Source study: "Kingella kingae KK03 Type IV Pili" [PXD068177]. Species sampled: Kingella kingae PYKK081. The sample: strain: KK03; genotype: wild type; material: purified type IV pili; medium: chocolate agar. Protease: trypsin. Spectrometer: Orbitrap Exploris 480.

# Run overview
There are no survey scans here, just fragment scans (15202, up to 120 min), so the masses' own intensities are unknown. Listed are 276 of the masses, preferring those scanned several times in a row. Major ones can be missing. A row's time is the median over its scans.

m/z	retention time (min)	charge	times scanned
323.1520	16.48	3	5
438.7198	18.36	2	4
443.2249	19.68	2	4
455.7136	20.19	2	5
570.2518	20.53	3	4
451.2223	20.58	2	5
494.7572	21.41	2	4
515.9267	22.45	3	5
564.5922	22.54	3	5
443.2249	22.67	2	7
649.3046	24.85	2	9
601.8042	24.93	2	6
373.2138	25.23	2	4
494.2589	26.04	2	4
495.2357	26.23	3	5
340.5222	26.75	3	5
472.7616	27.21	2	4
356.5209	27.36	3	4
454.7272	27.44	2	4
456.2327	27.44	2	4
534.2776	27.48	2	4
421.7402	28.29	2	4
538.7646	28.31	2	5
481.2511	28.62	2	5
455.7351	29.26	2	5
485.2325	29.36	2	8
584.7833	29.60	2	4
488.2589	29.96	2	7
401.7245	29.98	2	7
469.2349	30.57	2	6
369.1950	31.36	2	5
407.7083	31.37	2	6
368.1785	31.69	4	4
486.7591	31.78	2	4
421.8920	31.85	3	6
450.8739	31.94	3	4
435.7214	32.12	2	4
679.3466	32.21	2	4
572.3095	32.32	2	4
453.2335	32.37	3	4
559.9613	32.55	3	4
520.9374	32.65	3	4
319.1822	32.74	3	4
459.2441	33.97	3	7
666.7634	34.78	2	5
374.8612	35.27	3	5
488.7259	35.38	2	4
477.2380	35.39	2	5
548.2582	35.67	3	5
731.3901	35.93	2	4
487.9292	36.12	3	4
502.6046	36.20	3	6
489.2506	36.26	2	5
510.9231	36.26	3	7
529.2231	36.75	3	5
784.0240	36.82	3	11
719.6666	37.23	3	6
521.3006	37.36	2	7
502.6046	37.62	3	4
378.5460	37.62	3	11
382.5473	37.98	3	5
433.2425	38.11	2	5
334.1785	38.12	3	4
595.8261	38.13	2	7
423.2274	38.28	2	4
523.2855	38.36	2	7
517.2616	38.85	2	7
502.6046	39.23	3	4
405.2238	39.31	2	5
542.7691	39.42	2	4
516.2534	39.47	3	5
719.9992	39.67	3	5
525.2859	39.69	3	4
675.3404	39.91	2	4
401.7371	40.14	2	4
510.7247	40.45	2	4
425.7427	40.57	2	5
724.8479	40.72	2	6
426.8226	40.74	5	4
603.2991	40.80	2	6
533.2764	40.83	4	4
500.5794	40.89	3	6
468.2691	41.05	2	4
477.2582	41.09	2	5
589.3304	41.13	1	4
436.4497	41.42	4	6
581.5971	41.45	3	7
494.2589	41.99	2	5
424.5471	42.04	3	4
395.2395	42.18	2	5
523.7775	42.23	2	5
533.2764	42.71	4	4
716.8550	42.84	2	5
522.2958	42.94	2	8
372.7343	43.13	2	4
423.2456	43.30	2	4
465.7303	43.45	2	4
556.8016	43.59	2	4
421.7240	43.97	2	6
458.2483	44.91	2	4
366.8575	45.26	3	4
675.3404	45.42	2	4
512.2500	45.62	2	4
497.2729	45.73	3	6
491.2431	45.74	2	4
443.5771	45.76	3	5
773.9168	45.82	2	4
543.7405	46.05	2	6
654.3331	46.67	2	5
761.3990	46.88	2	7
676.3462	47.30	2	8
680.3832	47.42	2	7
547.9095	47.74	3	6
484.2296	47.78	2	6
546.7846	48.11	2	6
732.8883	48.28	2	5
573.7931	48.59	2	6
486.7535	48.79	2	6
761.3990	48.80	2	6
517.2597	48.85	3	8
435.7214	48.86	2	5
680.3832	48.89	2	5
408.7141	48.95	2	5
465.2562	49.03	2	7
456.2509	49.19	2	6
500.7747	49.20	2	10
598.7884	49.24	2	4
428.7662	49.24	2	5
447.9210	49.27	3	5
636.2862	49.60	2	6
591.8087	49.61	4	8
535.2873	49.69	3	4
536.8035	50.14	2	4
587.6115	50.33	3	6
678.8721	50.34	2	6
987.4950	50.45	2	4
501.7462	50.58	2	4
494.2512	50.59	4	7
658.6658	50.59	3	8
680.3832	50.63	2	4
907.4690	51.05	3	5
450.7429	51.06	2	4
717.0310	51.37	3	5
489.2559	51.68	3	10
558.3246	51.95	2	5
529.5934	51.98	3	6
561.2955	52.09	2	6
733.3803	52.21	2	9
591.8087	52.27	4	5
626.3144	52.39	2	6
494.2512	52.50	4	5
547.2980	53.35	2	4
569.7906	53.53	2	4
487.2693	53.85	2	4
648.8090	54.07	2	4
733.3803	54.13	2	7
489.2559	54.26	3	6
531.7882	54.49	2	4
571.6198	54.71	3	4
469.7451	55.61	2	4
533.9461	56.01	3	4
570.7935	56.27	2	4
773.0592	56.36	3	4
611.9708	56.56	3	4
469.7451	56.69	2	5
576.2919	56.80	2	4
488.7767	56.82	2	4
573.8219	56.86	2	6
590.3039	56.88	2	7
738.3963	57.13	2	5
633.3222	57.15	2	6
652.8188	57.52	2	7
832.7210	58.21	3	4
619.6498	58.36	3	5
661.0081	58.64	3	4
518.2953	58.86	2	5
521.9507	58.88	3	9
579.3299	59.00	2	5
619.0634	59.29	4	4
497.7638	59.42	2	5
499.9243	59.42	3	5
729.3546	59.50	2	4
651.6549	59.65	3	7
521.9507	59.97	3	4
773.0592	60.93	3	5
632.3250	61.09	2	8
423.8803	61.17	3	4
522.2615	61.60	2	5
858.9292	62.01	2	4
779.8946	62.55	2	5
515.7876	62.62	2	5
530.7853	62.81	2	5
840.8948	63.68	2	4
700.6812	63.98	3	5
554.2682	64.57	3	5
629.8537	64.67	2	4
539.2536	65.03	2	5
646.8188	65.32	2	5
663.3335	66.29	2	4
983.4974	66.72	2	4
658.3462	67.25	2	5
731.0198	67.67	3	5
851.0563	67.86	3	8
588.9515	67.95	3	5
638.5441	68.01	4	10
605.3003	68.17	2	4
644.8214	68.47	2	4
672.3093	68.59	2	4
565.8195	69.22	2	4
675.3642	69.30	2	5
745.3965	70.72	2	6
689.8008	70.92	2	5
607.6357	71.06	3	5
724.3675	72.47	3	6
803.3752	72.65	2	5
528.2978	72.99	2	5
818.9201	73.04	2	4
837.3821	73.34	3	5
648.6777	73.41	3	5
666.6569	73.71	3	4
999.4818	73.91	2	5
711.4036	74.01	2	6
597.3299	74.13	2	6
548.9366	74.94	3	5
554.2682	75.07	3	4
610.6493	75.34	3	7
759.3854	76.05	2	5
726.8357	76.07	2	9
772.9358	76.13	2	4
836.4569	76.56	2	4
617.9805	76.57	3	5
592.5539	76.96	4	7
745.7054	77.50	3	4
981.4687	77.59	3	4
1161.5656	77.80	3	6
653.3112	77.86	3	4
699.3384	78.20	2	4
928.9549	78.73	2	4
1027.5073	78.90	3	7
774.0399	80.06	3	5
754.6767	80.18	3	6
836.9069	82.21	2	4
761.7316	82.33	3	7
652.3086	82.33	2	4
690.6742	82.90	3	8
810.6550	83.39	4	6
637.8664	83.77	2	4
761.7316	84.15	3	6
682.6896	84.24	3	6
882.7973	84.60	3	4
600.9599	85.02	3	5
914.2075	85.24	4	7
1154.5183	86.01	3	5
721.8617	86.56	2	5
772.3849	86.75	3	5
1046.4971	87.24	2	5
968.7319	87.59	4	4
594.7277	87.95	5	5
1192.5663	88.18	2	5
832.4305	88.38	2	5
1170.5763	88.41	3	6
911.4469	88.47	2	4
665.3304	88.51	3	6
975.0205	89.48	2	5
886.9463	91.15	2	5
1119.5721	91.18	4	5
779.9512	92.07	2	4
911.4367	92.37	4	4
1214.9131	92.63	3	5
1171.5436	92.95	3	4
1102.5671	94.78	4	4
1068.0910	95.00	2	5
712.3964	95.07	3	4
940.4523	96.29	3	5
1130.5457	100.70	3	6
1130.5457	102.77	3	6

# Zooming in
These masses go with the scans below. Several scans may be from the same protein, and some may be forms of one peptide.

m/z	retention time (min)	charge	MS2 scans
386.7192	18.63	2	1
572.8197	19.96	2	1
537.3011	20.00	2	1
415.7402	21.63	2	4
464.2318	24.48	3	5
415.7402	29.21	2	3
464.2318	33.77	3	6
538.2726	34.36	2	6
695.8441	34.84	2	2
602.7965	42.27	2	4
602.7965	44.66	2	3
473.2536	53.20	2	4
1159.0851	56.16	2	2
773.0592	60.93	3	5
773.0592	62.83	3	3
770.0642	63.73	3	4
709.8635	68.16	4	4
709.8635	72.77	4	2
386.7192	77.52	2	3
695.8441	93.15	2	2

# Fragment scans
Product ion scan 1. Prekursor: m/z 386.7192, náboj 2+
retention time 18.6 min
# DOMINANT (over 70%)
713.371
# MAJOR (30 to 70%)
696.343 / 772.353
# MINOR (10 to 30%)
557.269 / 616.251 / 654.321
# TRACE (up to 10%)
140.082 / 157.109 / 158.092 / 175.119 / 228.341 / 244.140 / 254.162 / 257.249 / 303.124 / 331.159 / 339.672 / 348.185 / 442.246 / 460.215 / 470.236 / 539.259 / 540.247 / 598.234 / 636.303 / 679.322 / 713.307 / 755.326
ID: NAAAGVAAK, low
Fragment annotation: 158.092 = a_2

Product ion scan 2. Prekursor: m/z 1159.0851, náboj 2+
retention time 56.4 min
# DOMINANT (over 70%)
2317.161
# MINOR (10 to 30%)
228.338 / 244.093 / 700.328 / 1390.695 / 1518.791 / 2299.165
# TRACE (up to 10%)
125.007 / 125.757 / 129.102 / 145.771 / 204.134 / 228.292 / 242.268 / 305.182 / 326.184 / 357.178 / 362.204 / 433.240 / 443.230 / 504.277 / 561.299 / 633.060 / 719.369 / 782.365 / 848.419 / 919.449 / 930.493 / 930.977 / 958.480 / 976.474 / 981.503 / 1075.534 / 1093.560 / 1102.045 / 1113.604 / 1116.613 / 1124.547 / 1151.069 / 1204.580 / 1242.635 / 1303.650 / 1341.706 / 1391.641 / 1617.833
ID: DQITGNAVKSVEVGAEGTGAAGTGK, high
Fragment annotation: 2317.161 = prec; 1518.791 = y_17; 244.093 = b_2; 700.328 = b_7; 1390.695 = y_16; 1204.580 = y_14; 976.474 = y_12; 362.204 = y_4; 433.240 = y_5; 561.299 = y_7; 719.369 = y_9; 1242.635 = b_12; 305.182 = y_3; 357.178 = b_3; 1113.604 = b_11; 1303.650 = y_15; 204.134 = y_2; 1075.534 = y_13; 129.102 = y_1-H2O; 1341.706 = b_13; 848.419 = y_10; 504.277 = y_6; 1617.833 = y_18; 919.449 = y_11; 782.365 = b_8-NH3

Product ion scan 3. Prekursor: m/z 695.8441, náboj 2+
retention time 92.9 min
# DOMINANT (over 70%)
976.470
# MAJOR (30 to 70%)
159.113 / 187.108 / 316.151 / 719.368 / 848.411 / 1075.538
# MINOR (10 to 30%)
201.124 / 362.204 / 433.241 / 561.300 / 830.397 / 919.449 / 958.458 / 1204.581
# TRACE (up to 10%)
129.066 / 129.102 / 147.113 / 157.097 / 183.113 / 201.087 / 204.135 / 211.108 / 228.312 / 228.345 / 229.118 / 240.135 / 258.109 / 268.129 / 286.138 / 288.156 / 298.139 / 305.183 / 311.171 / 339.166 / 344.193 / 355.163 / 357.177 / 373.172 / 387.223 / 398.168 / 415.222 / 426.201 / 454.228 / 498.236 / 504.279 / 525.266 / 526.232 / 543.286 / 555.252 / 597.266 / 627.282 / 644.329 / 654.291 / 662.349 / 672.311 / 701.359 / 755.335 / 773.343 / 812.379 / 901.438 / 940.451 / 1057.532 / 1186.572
Relative to scan 2, this peptide measures about 926.48 Da lighter. Shared peaks include scan 2's y_6, y_7, y_9, y_10, y_11, y_12, y_13 and y_14. Moved by the same mass: that scan's b_12 to 316.151 (b_3 here), b_13 to 415.222 (b_4 here).
ID: SVEVGAEGTGAAGTGK, high
Fragment annotation: 976.470 = y_12; 159.113 = a_2; 187.108 = b_2; 316.151 = b_3; 719.368 = y_9; 1075.538 = y_13; 848.411 = y_10; 919.449 = y_11; 561.300 = y_7; 433.241 = y_5; 1204.581 = y_14; 362.204 = y_4; 201.124 = int. VE-CO; 830.397 = b_9; 662.349 = y_8; 229.118 = int. VE; 204.135 = y_2; 1186.572 = y_14-H2O; 701.359 = y_9-H2O; 305.183 = y_3; 415.222 = b_4; 211.108 = int. VE-H2O; 504.279 = y_6; 286.138 = int. EVG; 268.129 = int. EVG-H2O; 454.228 = b_5-H2O; 1057.532 = y_13-H2O; 357.177 = int. EVGA; 258.109 = int. GAE; 387.223 = a_4; 298.139 = b_3-H2O; 812.379 = b_9-H2O; 901.438 = y_11-H2O; 129.066 = int. GA; 525.266 = b_6-H2O; 129.102 = y_1-H2O; 147.113 = y_1; 201.087 = int. AE; 288.156 = a_3; 344.193 = y_4-H2O; 157.097 = int. VG

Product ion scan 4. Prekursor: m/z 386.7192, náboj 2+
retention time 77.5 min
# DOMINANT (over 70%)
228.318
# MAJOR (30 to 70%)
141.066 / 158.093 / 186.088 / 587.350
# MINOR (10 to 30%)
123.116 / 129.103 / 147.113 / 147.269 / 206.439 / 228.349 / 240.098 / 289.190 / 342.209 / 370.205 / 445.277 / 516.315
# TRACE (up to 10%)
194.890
ID: NAAAGVAAK, high
Fragment annotation: 158.093 = a_2; 587.350 = y_7; 186.088 = b_2; 516.315 = y_6; 445.277 = y_5; 129.103 = y_1-H2O; 147.113 = y_1; 289.190 = y_3; 240.098 = b_3-NH3

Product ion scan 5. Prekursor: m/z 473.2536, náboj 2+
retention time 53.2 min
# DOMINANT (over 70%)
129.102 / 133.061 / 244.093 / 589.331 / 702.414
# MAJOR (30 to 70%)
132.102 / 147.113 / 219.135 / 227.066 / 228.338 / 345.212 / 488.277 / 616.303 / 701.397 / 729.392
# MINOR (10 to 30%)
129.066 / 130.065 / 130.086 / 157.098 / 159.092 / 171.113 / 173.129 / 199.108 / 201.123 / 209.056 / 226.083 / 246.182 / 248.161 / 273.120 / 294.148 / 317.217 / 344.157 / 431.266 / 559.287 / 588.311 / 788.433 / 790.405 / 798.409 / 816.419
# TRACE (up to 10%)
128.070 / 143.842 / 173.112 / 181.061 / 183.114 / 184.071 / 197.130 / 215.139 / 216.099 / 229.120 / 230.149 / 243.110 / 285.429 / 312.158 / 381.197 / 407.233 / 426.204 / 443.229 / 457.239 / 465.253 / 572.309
ID: DQITGNAVK, high
Fragment annotation: 589.331 = y_6; 244.093 = b_2; 702.414 = y_7; 129.102 = y_1-H2O; 147.113 = y_1; 227.066 = b_2-NH3; 488.277 = y_5; 344.157 = int. TGNA; 130.086 = y_1-NH3; 246.182 = y_2; 431.266 = y_4; 226.083 = b_2-H2O; 317.217 = y_3; 273.120 = int. TGN; 407.233 = y_8-NH3 2+; 216.099 = a_2; 572.309 = y_6-NH3; 243.110 = int. GNA

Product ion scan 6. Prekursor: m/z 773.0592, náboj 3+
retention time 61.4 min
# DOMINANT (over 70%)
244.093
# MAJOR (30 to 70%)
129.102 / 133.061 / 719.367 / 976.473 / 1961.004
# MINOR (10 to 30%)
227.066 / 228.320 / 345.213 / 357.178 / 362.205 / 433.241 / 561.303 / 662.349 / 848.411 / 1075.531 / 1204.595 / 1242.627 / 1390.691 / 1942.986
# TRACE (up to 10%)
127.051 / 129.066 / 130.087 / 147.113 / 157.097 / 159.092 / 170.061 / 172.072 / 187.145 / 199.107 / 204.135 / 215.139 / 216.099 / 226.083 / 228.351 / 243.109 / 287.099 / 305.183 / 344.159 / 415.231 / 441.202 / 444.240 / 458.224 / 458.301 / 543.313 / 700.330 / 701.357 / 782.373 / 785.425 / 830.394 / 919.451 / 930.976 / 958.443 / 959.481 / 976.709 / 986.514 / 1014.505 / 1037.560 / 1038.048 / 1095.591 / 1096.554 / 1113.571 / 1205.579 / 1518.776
The same neutral mass as scan 2, in a different charge state, but 5 min later. Recurring here: that scan's y_9, y_10, y_11, y_12, y_13, y_14, y_16 and y_17.
ID: DQITGNAVKSVEVGAEGTGAAGTGK, high
Fragment annotation: 244.093 = b_2; 976.473 = y_12; 129.102 = y_1-H2O; 1961.004 = y_22; 719.367 = y_9; 848.411 = y_10; 561.303 = y_7; 1390.691 = y_16; 1075.531 = y_13; 1242.627 = b_12; 357.178 = b_3; 433.241 = y_5; 1204.595 = y_14; 1942.986 = y_22-H2O; 227.066 = b_2-NH3; 362.205 = y_4; 662.349 = y_8; 344.159 = int. TGNA; 919.451 = y_11; 157.097 = int. VG; 129.066 = int. GA; 187.145 = int. IT-CO; 458.224 = b_4; 147.113 = y_1; 226.083 = b_2-H2O; 215.139 = int. IT; 701.357 = y_9-H2O; 216.099 = a_2; 204.135 = y_2; 130.087 = y_1-NH3; 172.072 = int. GN; 1518.776 = y_17; 415.231 = y_5-H2O; 1037.560 = y_23 2+; 782.373 = b_8-NH3; 441.202 = b_4-NH3; 243.109 = int. GNA; 305.183 = y_3; 1096.554 = b_11-NH3; 700.330 = b_7; 830.394 = y_10-H2O; 1095.591 = b_11-H2O

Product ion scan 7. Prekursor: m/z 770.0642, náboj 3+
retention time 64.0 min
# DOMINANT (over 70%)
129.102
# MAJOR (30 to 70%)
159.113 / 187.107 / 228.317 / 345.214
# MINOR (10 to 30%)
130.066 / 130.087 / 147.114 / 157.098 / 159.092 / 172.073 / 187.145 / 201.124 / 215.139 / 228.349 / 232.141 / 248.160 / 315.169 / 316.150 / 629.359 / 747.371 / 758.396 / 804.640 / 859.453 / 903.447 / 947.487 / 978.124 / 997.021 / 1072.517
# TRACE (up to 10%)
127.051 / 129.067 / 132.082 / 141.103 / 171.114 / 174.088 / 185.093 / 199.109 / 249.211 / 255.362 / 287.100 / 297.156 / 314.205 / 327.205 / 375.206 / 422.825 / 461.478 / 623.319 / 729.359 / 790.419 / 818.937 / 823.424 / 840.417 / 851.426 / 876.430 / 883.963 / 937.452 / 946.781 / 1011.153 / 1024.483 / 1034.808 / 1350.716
Against scan 3, this peptide measures about 917.50 Da heavier. Recurring here: scan 3's b_2, b_3 and y_1. Moved by the same mass: that scan's y_5 to 1350.716 (y_13 here).
ID: SVEVGAEGTGAAGTGKITVTFNNK, fairly high
Fragment annotation: 129.102 = y_1-H2O; 159.113 = a_2; 187.107 = b_2; 316.150 = b_3; 147.114 = y_1; 1072.517 = b_23-H2O 2+; 947.487 = y_20 2+; 130.087 = y_1-NH3; 997.021 = y_21 2+; 823.424 = y_7; 1350.716 = y_13; 623.319 = y_5; 818.937 = y_17 2+; 790.419 = y_16 2+; 375.206 = y_3; 314.205 = int. ITV

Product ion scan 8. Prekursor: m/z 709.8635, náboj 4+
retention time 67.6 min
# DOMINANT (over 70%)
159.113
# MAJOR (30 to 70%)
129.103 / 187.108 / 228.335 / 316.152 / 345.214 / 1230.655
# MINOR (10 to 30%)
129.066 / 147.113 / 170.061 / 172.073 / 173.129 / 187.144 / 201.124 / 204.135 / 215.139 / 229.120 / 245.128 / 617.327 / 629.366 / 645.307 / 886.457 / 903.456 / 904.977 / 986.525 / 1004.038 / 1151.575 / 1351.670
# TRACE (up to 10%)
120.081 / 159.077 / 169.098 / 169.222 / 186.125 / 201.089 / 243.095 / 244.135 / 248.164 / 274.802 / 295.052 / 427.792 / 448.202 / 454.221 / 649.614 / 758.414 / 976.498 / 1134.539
Against scan 7, the neutral mass is about 528.25 Da heavier. Shared peaks include that scan's b_2, b_3 and y_1. Moved by the same mass: that scan's y_3 to 903.456 (y_8 here), y_5 to 1151.575 (y_10 here).
ID: SVEVGAEGTGAAGTGKITVTFNNKVEDGK, fairly high
Fragment annotation: 159.113 = a_2; 129.103 = y_1-H2O; 187.108 = b_2; 316.152 = b_3; 204.135 = y_2; 201.124 = int. TV; 147.113 = y_1; 129.066 = int. GA; 1151.575 = y_10; 1004.038 = y_20 2+; 187.144 = int. IT-CO; 173.129 = int. TV-CO; 229.120 = int. VE; 215.139 = int. IT; 903.456 = y_8; 1134.539 = y_10-NH3; 201.089 = int. AE; 448.202 = y_4; 159.077 = int. GT; 186.125 = y_2-H2O; 120.081 = immonium F; 169.098 = b_2-H2O

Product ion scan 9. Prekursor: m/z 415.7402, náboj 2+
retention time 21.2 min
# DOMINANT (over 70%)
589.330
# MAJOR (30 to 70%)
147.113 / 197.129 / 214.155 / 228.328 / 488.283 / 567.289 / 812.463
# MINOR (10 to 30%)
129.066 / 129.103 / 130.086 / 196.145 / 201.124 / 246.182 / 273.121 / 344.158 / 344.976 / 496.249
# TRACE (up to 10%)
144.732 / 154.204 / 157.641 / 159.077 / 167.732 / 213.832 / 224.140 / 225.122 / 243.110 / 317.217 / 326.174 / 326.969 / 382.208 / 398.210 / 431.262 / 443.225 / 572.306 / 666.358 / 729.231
Against scan 5, the neutral mass is about 115.03 Da lighter. Shared peaks include scan 5's y_1, y_2, y_3, y_4, y_5 and y_6.
ID: QITGNAVK, high
Fragment annotation: 589.330 = y_6; 567.289 = b_6-H2O; 488.283 = y_5; 147.113 = y_1; 214.155 = a_2; 130.086 = y_1-NH3; 344.158 = int. TGNA; 129.103 = y_1-H2O; 496.249 = b_5-H2O; 246.182 = y_2; 273.121 = int. TGN; 431.262 = y_4; 243.110 = int. GNA; 317.217 = y_3; 326.174 = b_3-NH3; 666.358 = b_7-H2O; 572.306 = y_6-NH3; 225.122 = b_2-NH3; 224.140 = b_2-H2O; 159.077 = int. TG; 382.208 = b_4-H2O

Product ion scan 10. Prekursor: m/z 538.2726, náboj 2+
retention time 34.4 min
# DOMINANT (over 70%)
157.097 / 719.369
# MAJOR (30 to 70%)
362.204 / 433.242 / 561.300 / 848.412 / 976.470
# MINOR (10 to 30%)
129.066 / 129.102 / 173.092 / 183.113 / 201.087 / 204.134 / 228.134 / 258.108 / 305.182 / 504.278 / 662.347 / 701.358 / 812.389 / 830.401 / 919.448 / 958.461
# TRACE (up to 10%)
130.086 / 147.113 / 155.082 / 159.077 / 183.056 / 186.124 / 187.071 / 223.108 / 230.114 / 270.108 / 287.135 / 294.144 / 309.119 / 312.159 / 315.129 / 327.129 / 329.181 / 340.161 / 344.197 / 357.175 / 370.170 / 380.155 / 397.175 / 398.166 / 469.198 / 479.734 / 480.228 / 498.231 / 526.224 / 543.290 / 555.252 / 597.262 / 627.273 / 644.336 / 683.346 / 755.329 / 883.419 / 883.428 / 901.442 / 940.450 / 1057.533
Against scan 3, the neutral mass is about 315.14 Da lighter. Shared peaks include that scan's y_5, y_6, y_7, y_8, y_9, y_10, y_11 and y_12.
ID: VGAEGTGAAGTGK, high
Fragment annotation: 719.369 = y_9; 157.097 = b_2; 976.470 = y_12; 561.300 = y_7; 848.412 = y_10; 362.204 = y_4; 433.242 = y_5; 228.134 = b_3; 662.347 = y_8; 701.358 = y_9-H2O; 830.401 = y_10-H2O; 919.448 = y_11; 129.102 = a_2; 129.066 = int. GA; 201.087 = int. AE; 958.461 = y_12-H2O; 258.108 = int. GAE; 173.092 = int. AE-CO; 204.134 = y_2; 504.278 = y_6; 305.182 = y_3; 329.181 = a_4; 357.175 = b_4; 344.197 = y_4-H2O; 147.113 = y_1; 479.734 = y_12-H2O 2+; 480.228 = y_12-NH3 2+; 901.442 = y_11-H2O; 644.336 = y_8-H2O; 315.129 = int. GAEG; 230.114 = int. TGA; 186.124 = y_2-H2O; 130.086 = y_1-NH3; 187.071 = int. EG; 159.077 = int. GT; 543.290 = y_7-H2O; 287.135 = int. GTGA

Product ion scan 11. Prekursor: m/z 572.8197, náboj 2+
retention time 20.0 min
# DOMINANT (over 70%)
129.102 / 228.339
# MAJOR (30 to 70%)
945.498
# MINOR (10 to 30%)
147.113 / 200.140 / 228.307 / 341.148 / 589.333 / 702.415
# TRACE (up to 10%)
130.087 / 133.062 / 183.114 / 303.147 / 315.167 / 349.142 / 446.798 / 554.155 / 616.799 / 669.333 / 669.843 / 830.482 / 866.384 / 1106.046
Against scan 5, this peptide measures about 199.13 Da heavier. Recurring here: that scan's y_1, y_6 and y_7.
ID: AKDQITGNAVK, high
Fragment annotation: 129.102 = y_1-H2O; 945.498 = y_9; 147.113 = y_1; 200.140 = b_2; 589.333 = y_6; 702.415 = y_7; 315.167 = b_3; 830.482 = y_8; 130.087 = y_1-NH3; 183.114 = b_2-NH3

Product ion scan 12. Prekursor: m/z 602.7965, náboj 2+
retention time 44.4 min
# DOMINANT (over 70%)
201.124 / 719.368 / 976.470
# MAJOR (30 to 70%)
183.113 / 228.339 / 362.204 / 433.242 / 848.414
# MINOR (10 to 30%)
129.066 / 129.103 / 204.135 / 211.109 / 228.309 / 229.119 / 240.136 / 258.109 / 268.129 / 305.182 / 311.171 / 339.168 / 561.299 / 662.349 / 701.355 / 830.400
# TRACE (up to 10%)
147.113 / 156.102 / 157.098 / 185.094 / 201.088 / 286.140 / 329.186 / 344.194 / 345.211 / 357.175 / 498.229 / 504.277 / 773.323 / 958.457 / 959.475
Relative to scan 10, this peptide measures about 129.05 Da heavier. Shared peaks include that scan's y_4, y_5, y_6, y_7, y_8, y_9, y_10 and y_12. Shifted by that mass: scan 10's b_2 to 286.140 (b_3 here), b_3 to 357.175 (b_4 here).
ID: EVGAEGTGAAGTGK, high
Fragment annotation: 201.124 = a_2; 719.368 = y_9; 976.470 = y_12; 848.414 = y_10; 433.242 = y_5; 362.204 = y_4; 211.109 = b_2-H2O; 268.129 = b_3-H2O; 561.299 = y_7; 830.400 = y_10-H2O; 129.066 = int. GA; 129.103 = y_1-H2O; 701.355 = y_9-H2O; 229.119 = b_2; 339.168 = b_4-H2O; 662.349 = y_8; 258.109 = int. GAE; 204.135 = y_2; 305.182 = y_3; 286.140 = b_3; 504.277 = y_6; 147.113 = y_1; 201.088 = int. AE; 958.457 = y_12-H2O; 357.175 = b_4; 344.194 = y_4-H2O; 157.098 = int. VG

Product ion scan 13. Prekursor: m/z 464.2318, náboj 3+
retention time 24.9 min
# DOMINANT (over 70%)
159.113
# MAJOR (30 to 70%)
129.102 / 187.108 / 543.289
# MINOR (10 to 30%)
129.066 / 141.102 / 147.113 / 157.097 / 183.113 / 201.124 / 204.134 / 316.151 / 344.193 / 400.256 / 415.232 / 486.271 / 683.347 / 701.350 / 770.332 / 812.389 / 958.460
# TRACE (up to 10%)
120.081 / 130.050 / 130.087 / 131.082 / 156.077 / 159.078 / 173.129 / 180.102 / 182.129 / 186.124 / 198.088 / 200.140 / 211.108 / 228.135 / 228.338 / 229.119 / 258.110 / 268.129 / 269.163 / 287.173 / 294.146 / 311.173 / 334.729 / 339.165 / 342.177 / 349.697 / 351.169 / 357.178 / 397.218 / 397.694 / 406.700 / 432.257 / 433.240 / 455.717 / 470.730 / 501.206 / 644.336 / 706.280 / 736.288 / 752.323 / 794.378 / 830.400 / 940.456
The same neutral mass as scan 3, in a different charge state, but 68 min earlier. Recurring here: that scan's b_2, b_3, b_9, y_1, y_2 and y_5.
ID: SVEVGAEGTGAAGTGK, fairly high
Fragment annotation: 159.113 = a_2; 129.102 = y_1-H2O; 543.289 = y_7-H2O; 187.108 = b_2; 344.193 = y_4-H2O; 415.232 = y_5-H2O; 201.124 = int. VE-CO; 701.350 = y_9-H2O; 147.113 = y_1; 316.151 = b_3; 204.134 = y_2; 486.271 = y_6-H2O; 129.066 = int. GA; 157.097 = int. VG; 812.389 = b_9-H2O; 130.087 = y_1-NH3; 186.124 = y_2-H2O; 159.078 = int. GT; 830.400 = b_9; 287.173 = y_3-H2O; 211.108 = int. VE-H2O; 229.119 = int. VE; 258.110 = int. GAE; 131.082 = int. GT-CO; 357.178 = int. EVGA; 433.240 = y_5; 644.336 = y_8-H2O; 228.135 = int. VGA

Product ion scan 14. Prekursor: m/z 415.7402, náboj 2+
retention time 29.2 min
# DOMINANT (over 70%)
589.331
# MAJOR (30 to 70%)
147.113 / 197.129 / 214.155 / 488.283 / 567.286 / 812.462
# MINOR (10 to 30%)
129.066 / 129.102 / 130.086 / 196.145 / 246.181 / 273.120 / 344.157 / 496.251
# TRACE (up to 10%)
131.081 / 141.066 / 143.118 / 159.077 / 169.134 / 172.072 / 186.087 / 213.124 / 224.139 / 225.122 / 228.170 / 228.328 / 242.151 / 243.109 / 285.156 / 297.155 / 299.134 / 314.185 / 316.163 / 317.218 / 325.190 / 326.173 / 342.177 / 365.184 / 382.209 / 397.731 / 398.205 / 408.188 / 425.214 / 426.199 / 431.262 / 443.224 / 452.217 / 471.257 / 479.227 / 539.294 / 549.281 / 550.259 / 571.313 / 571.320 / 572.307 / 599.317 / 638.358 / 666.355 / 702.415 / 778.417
Same precursor as scan 9, but 8 min later. Recurring here: scan 9's y_1, y_2, y_3, y_4, y_5 and y_6.
ID: QITGNAVK, high
Fragment annotation: 589.331 = y_6; 567.286 = b_6-H2O; 488.283 = y_5; 147.113 = y_1; 214.155 = a_2; 496.251 = b_5-H2O; 344.157 = int. TGNA; 130.086 = y_1-NH3; 129.102 = y_1-H2O; 246.181 = y_2; 273.120 = int. TGN; 326.173 = b_3-NH3; 243.109 = int. GNA; 317.218 = y_3; 666.355 = b_7-H2O; 224.139 = b_2-H2O; 431.262 = y_4; 702.415 = y_7; 225.122 = b_2-NH3; 159.077 = int. TG; 572.307 = y_6-NH3; 242.151 = b_2; 342.177 = int. GNAV; 571.320 = y_6-H2O; 471.257 = y_5-NH3; 172.072 = int. GN; 186.087 = int. NA; 141.066 = int. TG-H2O; 325.190 = b_3-H2O; 228.170 = y_2-H2O; 285.156 = int. NAV; 382.209 = b_4-H2O; 131.081 = int. TG-CO

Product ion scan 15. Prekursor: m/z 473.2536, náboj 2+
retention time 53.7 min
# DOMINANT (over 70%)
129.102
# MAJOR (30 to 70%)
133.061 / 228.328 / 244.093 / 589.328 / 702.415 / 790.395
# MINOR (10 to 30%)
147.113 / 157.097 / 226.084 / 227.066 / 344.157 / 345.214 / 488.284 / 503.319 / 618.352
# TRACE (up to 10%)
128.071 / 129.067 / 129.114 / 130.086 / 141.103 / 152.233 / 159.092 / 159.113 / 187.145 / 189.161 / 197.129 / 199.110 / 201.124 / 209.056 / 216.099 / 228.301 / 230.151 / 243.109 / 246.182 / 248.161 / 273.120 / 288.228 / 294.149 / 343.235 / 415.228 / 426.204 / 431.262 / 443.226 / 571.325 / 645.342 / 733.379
The same precursor as scan 5. Shared peaks include that scan's b_2, y_1, y_2, y_4, y_5, y_6 and y_7.
ID: DQITGNAVK, high
Fragment annotation: 129.102 = y_1-H2O; 244.093 = b_2; 589.328 = y_6; 702.415 = y_7; 147.113 = y_1; 227.066 = b_2-NH3; 226.084 = b_2-H2O; 488.284 = y_5; 344.157 = int. TGNA; 130.086 = y_1-NH3; 243.109 = int. GNA; 216.099 = a_2; 246.182 = y_2; 431.262 = y_4; 273.120 = int. TGN; 571.325 = y_6-H2O

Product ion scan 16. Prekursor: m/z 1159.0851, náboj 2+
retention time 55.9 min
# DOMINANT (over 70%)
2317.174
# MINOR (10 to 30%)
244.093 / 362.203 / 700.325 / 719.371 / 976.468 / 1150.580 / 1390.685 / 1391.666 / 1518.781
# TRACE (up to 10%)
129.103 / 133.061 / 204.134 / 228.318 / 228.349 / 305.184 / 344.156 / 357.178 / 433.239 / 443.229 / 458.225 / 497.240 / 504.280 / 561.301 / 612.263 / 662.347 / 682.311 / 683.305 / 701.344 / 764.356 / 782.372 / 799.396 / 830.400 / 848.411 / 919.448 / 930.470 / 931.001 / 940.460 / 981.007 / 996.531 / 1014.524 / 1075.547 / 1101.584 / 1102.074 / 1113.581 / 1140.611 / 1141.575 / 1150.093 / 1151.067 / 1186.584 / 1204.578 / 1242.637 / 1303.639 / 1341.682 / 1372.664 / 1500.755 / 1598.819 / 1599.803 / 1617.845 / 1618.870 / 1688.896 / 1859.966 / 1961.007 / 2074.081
Same precursor as scan 2. The peaks in common include that scan's y_11, y_12, y_13, y_14, y_15, y_16, y_17 and y_18.
ID: DQITGNAVKSVEVGAEGTGAAGTGK, high
Fragment annotation: 2317.174 = prec; 1390.685 = y_16; 1518.781 = y_17; 976.468 = y_12; 244.093 = b_2; 700.325 = b_7; 719.371 = y_9; 1150.580 = prec-NH3 2+; 362.203 = y_4; 1204.578 = y_14; 1150.093 = prec-H2O 2+; 1075.547 = y_13; 1014.524 = b_10; 1617.845 = y_18; 1303.639 = y_15; 2074.081 = y_23; 433.239 = y_5; 561.301 = y_7; 799.396 = b_8; 357.178 = b_3; 848.411 = y_10; 981.007 = y_22 2+; 782.372 = b_8-NH3; 919.448 = y_11; 204.134 = y_2; 683.305 = b_7-NH3; 1859.966 = y_21; 504.280 = y_6; 1113.581 = b_11; 1961.007 = y_22; 930.470 = y_21 2+; 1242.637 = b_12; 1688.896 = y_19; 305.184 = y_3; 1186.584 = y_14-H2O; 1341.682 = b_13; 682.311 = b_7-H2O; 497.240 = b_5-H2O; 701.344 = y_9-H2O; 458.225 = b_4; 344.156 = int. TGNA; 662.347 = y_8; 1500.755 = y_17-H2O; 1101.584 = y_24 2+; 1372.664 = y_16-H2O; 612.263 = b_6-NH3; 830.400 = y_10-H2O; 1598.819 = b_16; 129.103 = y_1-H2O

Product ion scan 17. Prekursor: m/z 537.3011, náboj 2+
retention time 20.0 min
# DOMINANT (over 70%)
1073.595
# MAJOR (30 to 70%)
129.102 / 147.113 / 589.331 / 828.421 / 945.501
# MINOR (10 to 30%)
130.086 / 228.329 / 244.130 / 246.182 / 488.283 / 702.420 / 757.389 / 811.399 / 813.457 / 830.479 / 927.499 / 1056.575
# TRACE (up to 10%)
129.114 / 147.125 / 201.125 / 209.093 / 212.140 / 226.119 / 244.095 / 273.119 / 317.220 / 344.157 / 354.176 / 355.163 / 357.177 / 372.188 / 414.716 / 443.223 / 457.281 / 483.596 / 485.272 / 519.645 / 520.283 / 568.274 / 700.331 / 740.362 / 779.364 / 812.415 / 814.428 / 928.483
Relative to scan 11, this peptide measures about 71.04 Da lighter. Recurring here: that scan's y_1, y_6, y_7, y_8 and y_9. Shifted by that mass: scan 11's b_3 to 244.130 (b_2 here).
ID: KDQITGNAVK, high
Fragment annotation: 1073.595 = prec; 129.102 = y_1-H2O; 945.501 = y_9; 147.113 = y_1; 589.331 = y_6; 828.421 = b_8; 130.086 = y_1-NH3; 830.479 = y_8; 702.420 = y_7; 757.389 = b_7; 244.130 = b_2; 813.457 = y_8-NH3; 927.499 = b_9; 246.182 = y_2; 488.283 = y_5; 811.399 = b_8-NH3; 355.163 = b_3-NH3; 226.119 = b_2-H2O; 344.157 = int. TGNA; 244.095 = int. DQ; 485.272 = b_4; 372.188 = b_3; 928.483 = y_9-NH3; 457.281 = a_4; 414.716 = b_8 2+; 317.220 = y_3; 354.176 = b_3-H2O; 357.177 = int. DQI; 740.362 = b_7-NH3; 273.119 = int. TGN

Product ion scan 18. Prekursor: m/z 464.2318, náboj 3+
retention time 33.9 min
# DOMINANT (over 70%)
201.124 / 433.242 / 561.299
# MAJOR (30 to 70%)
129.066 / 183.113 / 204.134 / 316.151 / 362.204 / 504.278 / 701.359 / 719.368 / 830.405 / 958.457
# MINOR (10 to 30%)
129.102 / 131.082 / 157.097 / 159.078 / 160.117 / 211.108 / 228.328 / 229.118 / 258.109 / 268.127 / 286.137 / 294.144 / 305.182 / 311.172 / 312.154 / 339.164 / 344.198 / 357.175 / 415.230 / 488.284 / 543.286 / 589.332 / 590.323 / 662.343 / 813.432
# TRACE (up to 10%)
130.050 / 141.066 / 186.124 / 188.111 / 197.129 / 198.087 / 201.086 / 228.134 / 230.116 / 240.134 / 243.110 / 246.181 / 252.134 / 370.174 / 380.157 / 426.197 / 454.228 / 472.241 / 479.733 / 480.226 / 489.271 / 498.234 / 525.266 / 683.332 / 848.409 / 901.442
The same precursor as scan 13, but 9 min later. Recurring here: that scan's b_3, y_2 and y_5.
ID: SVEVGAEGTGAAGTGK, high
Fragment annotation: 561.299 = y_7; 433.242 = y_5; 201.124 = int. VE-CO; 701.359 = y_9-H2O; 362.204 = y_4; 958.457 = b_11; 316.151 = b_3; 129.066 = int. GA; 719.368 = y_9; 204.134 = y_2; 504.278 = y_6; 129.102 = y_1-H2O; 211.108 = int. VE-H2O; 159.078 = int. GT; 305.182 = y_3; 229.118 = int. VE; 131.082 = int. GT-CO; 662.343 = y_8; 415.230 = y_5-H2O; 357.175 = int. EVGA; 157.097 = int. VG; 258.109 = int. GAE; 186.124 = y_2-H2O; 480.226 = y_12-NH3 2+; 230.116 = int. TGA; 848.409 = y_10; 141.066 = int. GT-H2O; 454.228 = b_5-H2O; 201.086 = int. AE; 525.266 = b_6-H2O; 479.733 = y_12-H2O 2+; 228.134 = int. VGA; 901.442 = y_11-H2O; 472.241 = b_5

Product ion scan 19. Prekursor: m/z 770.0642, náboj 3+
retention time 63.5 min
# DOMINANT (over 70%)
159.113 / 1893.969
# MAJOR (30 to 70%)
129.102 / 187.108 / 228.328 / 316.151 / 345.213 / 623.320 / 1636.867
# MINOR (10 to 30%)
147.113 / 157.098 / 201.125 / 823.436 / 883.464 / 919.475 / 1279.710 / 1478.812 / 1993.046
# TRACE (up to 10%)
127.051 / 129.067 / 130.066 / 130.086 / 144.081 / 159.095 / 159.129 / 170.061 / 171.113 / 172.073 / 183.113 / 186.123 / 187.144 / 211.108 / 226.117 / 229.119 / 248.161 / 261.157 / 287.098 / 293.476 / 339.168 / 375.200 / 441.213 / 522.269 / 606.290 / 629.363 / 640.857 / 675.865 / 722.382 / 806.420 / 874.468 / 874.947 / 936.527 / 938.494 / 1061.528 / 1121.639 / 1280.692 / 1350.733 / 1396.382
The same precursor as scan 7. The peaks in common include that scan's b_2, b_3, y_1, y_3, y_5, y_7 and y_13.
ID: SVEVGAEGTGAAGTGKITVTFNNK, high
Fragment annotation: 159.113 = a_2; 1893.969 = y_20; 187.108 = b_2; 316.151 = b_3; 129.102 = y_1-H2O; 1636.867 = y_17; 623.320 = y_5; 201.125 = int. TV; 1993.046 = y_21; 823.436 = y_7; 1478.812 = y_15; 1279.710 = y_12; 883.464 = y_18 2+; 919.475 = y_8-NH3; 147.113 = y_1; 157.098 = int. VG; 1121.639 = y_10; 261.157 = y_2; 1350.733 = y_13; 130.086 = y_1-NH3; 183.113 = int. TV-H2O; 375.200 = y_3; 1061.528 = y_22 2+; 722.382 = y_6; 211.108 = int. VE-H2O; 129.067 = int. GA; 874.947 = y_18-NH3 2+; 606.290 = y_5-NH3; 936.527 = y_8; 806.420 = y_7-NH3; 938.494 = y_20-H2O 2+; 874.468 = y_18-H2O 2+; 675.865 = y_13 2+; 229.119 = int. VE; 522.269 = y_4; 186.123 = int. GK

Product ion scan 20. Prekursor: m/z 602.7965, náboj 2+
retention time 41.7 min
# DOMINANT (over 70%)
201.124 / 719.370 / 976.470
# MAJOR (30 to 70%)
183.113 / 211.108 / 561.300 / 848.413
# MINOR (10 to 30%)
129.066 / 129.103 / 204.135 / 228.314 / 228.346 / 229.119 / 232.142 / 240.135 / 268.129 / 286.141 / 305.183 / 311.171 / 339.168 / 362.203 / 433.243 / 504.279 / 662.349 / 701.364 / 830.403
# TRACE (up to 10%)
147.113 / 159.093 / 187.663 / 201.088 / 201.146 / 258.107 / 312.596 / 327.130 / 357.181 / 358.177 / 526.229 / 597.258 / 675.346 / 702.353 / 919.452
Same precursor as scan 12, but 3 min earlier. The peaks in common include that scan's y_4, y_5, y_6, y_7, y_8, y_9, y_10 and y_12.
ID: EVGAEGTGAAGTGK, high
Fragment annotation: 201.124 = a_2; 719.370 = y_9; 976.470 = y_12; 848.413 = y_10; 561.300 = y_7; 211.108 = b_2-H2O; 362.203 = y_4; 433.243 = y_5; 268.129 = b_3-H2O; 830.403 = y_10-H2O; 129.066 = int. GA; 504.279 = y_6; 204.135 = y_2; 339.168 = b_4-H2O; 662.349 = y_8; 129.103 = y_1-H2O; 701.364 = y_9-H2O; 229.119 = b_2; 286.141 = b_3; 305.183 = y_3; 258.107 = int. GAE; 919.452 = y_11; 201.088 = int. AE; 147.113 = y_1; 357.181 = b_4

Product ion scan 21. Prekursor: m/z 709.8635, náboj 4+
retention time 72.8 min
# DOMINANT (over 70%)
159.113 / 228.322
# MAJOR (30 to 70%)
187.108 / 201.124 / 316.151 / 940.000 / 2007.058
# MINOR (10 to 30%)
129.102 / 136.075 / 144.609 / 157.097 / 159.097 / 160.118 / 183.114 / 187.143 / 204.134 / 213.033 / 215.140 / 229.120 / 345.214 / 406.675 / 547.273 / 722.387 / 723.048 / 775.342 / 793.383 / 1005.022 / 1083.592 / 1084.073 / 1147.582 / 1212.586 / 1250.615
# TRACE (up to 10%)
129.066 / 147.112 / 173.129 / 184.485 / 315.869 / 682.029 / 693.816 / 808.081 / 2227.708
Same precursor as scan 8, but 5 min later. The peaks in common include that scan's b_2, b_3, y_1 and y_2.
ID: SVEVGAEGTGAAGTGKITVTFNNKVEDGK, fairly high
Fragment annotation: 159.113 = a_2; 187.108 = b_2; 2007.058 = y_20; 316.151 = b_3; 201.124 = int. TV; 940.000 = y_18 2+; 129.102 = y_1-H2O; 187.143 = int. IT-CO; 547.273 = y_5; 1147.582 = y_23 2+; 215.140 = int. IT; 183.114 = int. TV-H2O; 204.134 = y_2; 229.120 = int. VE; 160.118 = a_2 M+1; 157.097 = int. VG; 129.066 = int. GA; 808.081 = y_25 3+; 173.129 = int. TV-CO; 147.112 = y_1

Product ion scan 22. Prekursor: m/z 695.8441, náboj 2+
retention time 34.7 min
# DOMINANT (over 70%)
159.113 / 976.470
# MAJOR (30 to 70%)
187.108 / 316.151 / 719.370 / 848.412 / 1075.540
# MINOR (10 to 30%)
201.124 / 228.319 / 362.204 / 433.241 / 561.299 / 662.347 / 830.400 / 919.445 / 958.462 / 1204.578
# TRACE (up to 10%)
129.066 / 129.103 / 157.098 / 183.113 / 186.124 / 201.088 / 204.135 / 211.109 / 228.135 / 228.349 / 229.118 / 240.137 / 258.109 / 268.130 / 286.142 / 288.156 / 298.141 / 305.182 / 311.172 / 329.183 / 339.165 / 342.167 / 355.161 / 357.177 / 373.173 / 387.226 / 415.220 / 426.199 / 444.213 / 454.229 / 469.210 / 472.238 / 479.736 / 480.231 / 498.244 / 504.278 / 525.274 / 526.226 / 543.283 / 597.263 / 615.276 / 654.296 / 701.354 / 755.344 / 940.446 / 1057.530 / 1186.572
Same precursor as scan 3, but 58 min earlier. Shared peaks include scan 3's y_7, y_8, y_9, y_10, y_11, y_12, y_13 and y_14.
ID: SVEVGAEGTGAAGTGK, high
Fragment annotation: 976.470 = y_12; 159.113 = a_2; 187.108 = b_2; 316.151 = b_3; 719.370 = y_9; 848.412 = y_10; 1075.540 = y_13; 919.445 = y_11; 433.241 = y_5; 201.124 = int. VE-CO; 561.299 = y_7; 362.204 = y_4; 662.347 = y_8; 1204.578 = y_14; 204.135 = y_2; 229.118 = int. VE; 415.220 = b_4; 305.182 = y_3; 357.177 = int. EVGA; 940.446 = b_11-H2O; 298.141 = b_3-H2O; 701.354 = y_9-H2O; 258.109 = int. GAE; 454.229 = b_5-H2O; 211.109 = int. VE-H2O; 504.278 = y_6; 1186.572 = y_14-H2O; 268.130 = int. EVG-H2O; 387.226 = a_4; 129.066 = int. GA; 157.098 = int. VG; 543.283 = b_6; 286.142 = int. EVG; 479.736 = y_12-H2O 2+; 129.103 = y_1-H2O; 201.088 = int. AE; 472.238 = b_5; 1057.530 = y_13-H2O; 228.135 = int. VGA; 288.156 = a_3; 186.124 = y_2-H2O

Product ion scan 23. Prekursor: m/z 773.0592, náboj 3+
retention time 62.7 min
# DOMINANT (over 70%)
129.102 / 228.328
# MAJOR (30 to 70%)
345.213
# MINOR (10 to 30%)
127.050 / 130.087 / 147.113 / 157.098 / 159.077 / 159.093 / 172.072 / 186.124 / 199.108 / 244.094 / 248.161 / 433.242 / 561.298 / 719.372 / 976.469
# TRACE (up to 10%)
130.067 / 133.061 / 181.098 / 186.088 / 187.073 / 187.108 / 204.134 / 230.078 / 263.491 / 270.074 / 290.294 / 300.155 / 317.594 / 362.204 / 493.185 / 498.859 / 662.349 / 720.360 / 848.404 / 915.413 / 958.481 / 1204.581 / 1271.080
Same precursor as scan 6. The peaks in common include that scan's y_4, y_5, y_7, y_8, y_9, y_10, y_12 and y_14.
ID: DQITGNAVKSVEVGAEGTGAAGTGK, fairly high
Fragment annotation: 129.102 = y_1-H2O; 147.113 = y_1; 976.469 = y_12; 244.094 = b_2; 130.087 = y_1-NH3; 719.372 = y_9; 186.124 = y_2-H2O; 433.242 = y_5; 561.298 = y_7; 1204.581 = y_14; 848.404 = y_10; 187.108 = y_2-NH3; 662.349 = y_8; 362.204 = y_4; 204.134 = y_2

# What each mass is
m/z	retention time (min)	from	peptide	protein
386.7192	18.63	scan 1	NAAAGVAAK (only a guess)	pilA1, if the peptide is right
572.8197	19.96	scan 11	AKDQITGNAVK	pilA1
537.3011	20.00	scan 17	KDQITGNAVK	pilA1
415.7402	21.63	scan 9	QITGNAVK	pilA1
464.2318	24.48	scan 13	SVEVGAEGTGAAGTGK	pilA1
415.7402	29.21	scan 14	QITGNAVK	pilA1
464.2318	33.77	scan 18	SVEVGAEGTGAAGTGK	pilA1
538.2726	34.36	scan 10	VGAEGTGAAGTGK	pilA1
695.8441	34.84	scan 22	SVEVGAEGTGAAGTGK	pilA1
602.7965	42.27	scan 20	EVGAEGTGAAGTGK	pilA1
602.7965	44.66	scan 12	EVGAEGTGAAGTGK	pilA1
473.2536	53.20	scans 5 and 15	DQITGNAVK	pilA1
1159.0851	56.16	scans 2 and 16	DQITGNAVKSVEVGAEGTGAAGTGK	pilA1
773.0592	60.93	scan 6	DQITGNAVKSVEVGAEGTGAAGTGK	pilA1
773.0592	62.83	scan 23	DQITGNAVKSVEVGAEGTGAAGTGK	pilA1
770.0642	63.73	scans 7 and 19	SVEVGAEGTGAAGTGKITVTFNNK	pilA1
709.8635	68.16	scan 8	SVEVGAEGTGAAGTGKITVTFNNKVEDGK	pilA1
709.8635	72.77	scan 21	SVEVGAEGTGAAGTGKITVTFNNKVEDGK	pilA1
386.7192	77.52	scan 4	NAAAGVAAK	pilA1
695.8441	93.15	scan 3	SVEVGAEGTGAAGTGK	pilA1

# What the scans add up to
- Scans 2, 3, 4, 5, 6, 7, 8, 9, 10, 11, 12, 13, 14, 15, 16, 17, 18, 19, 20, 21, 22 and 23: 11 peptides of PilA1 (pilA1, B6SE73). These scans cover residues 68-114 of its 156 residues. Scan 1 may belong here too.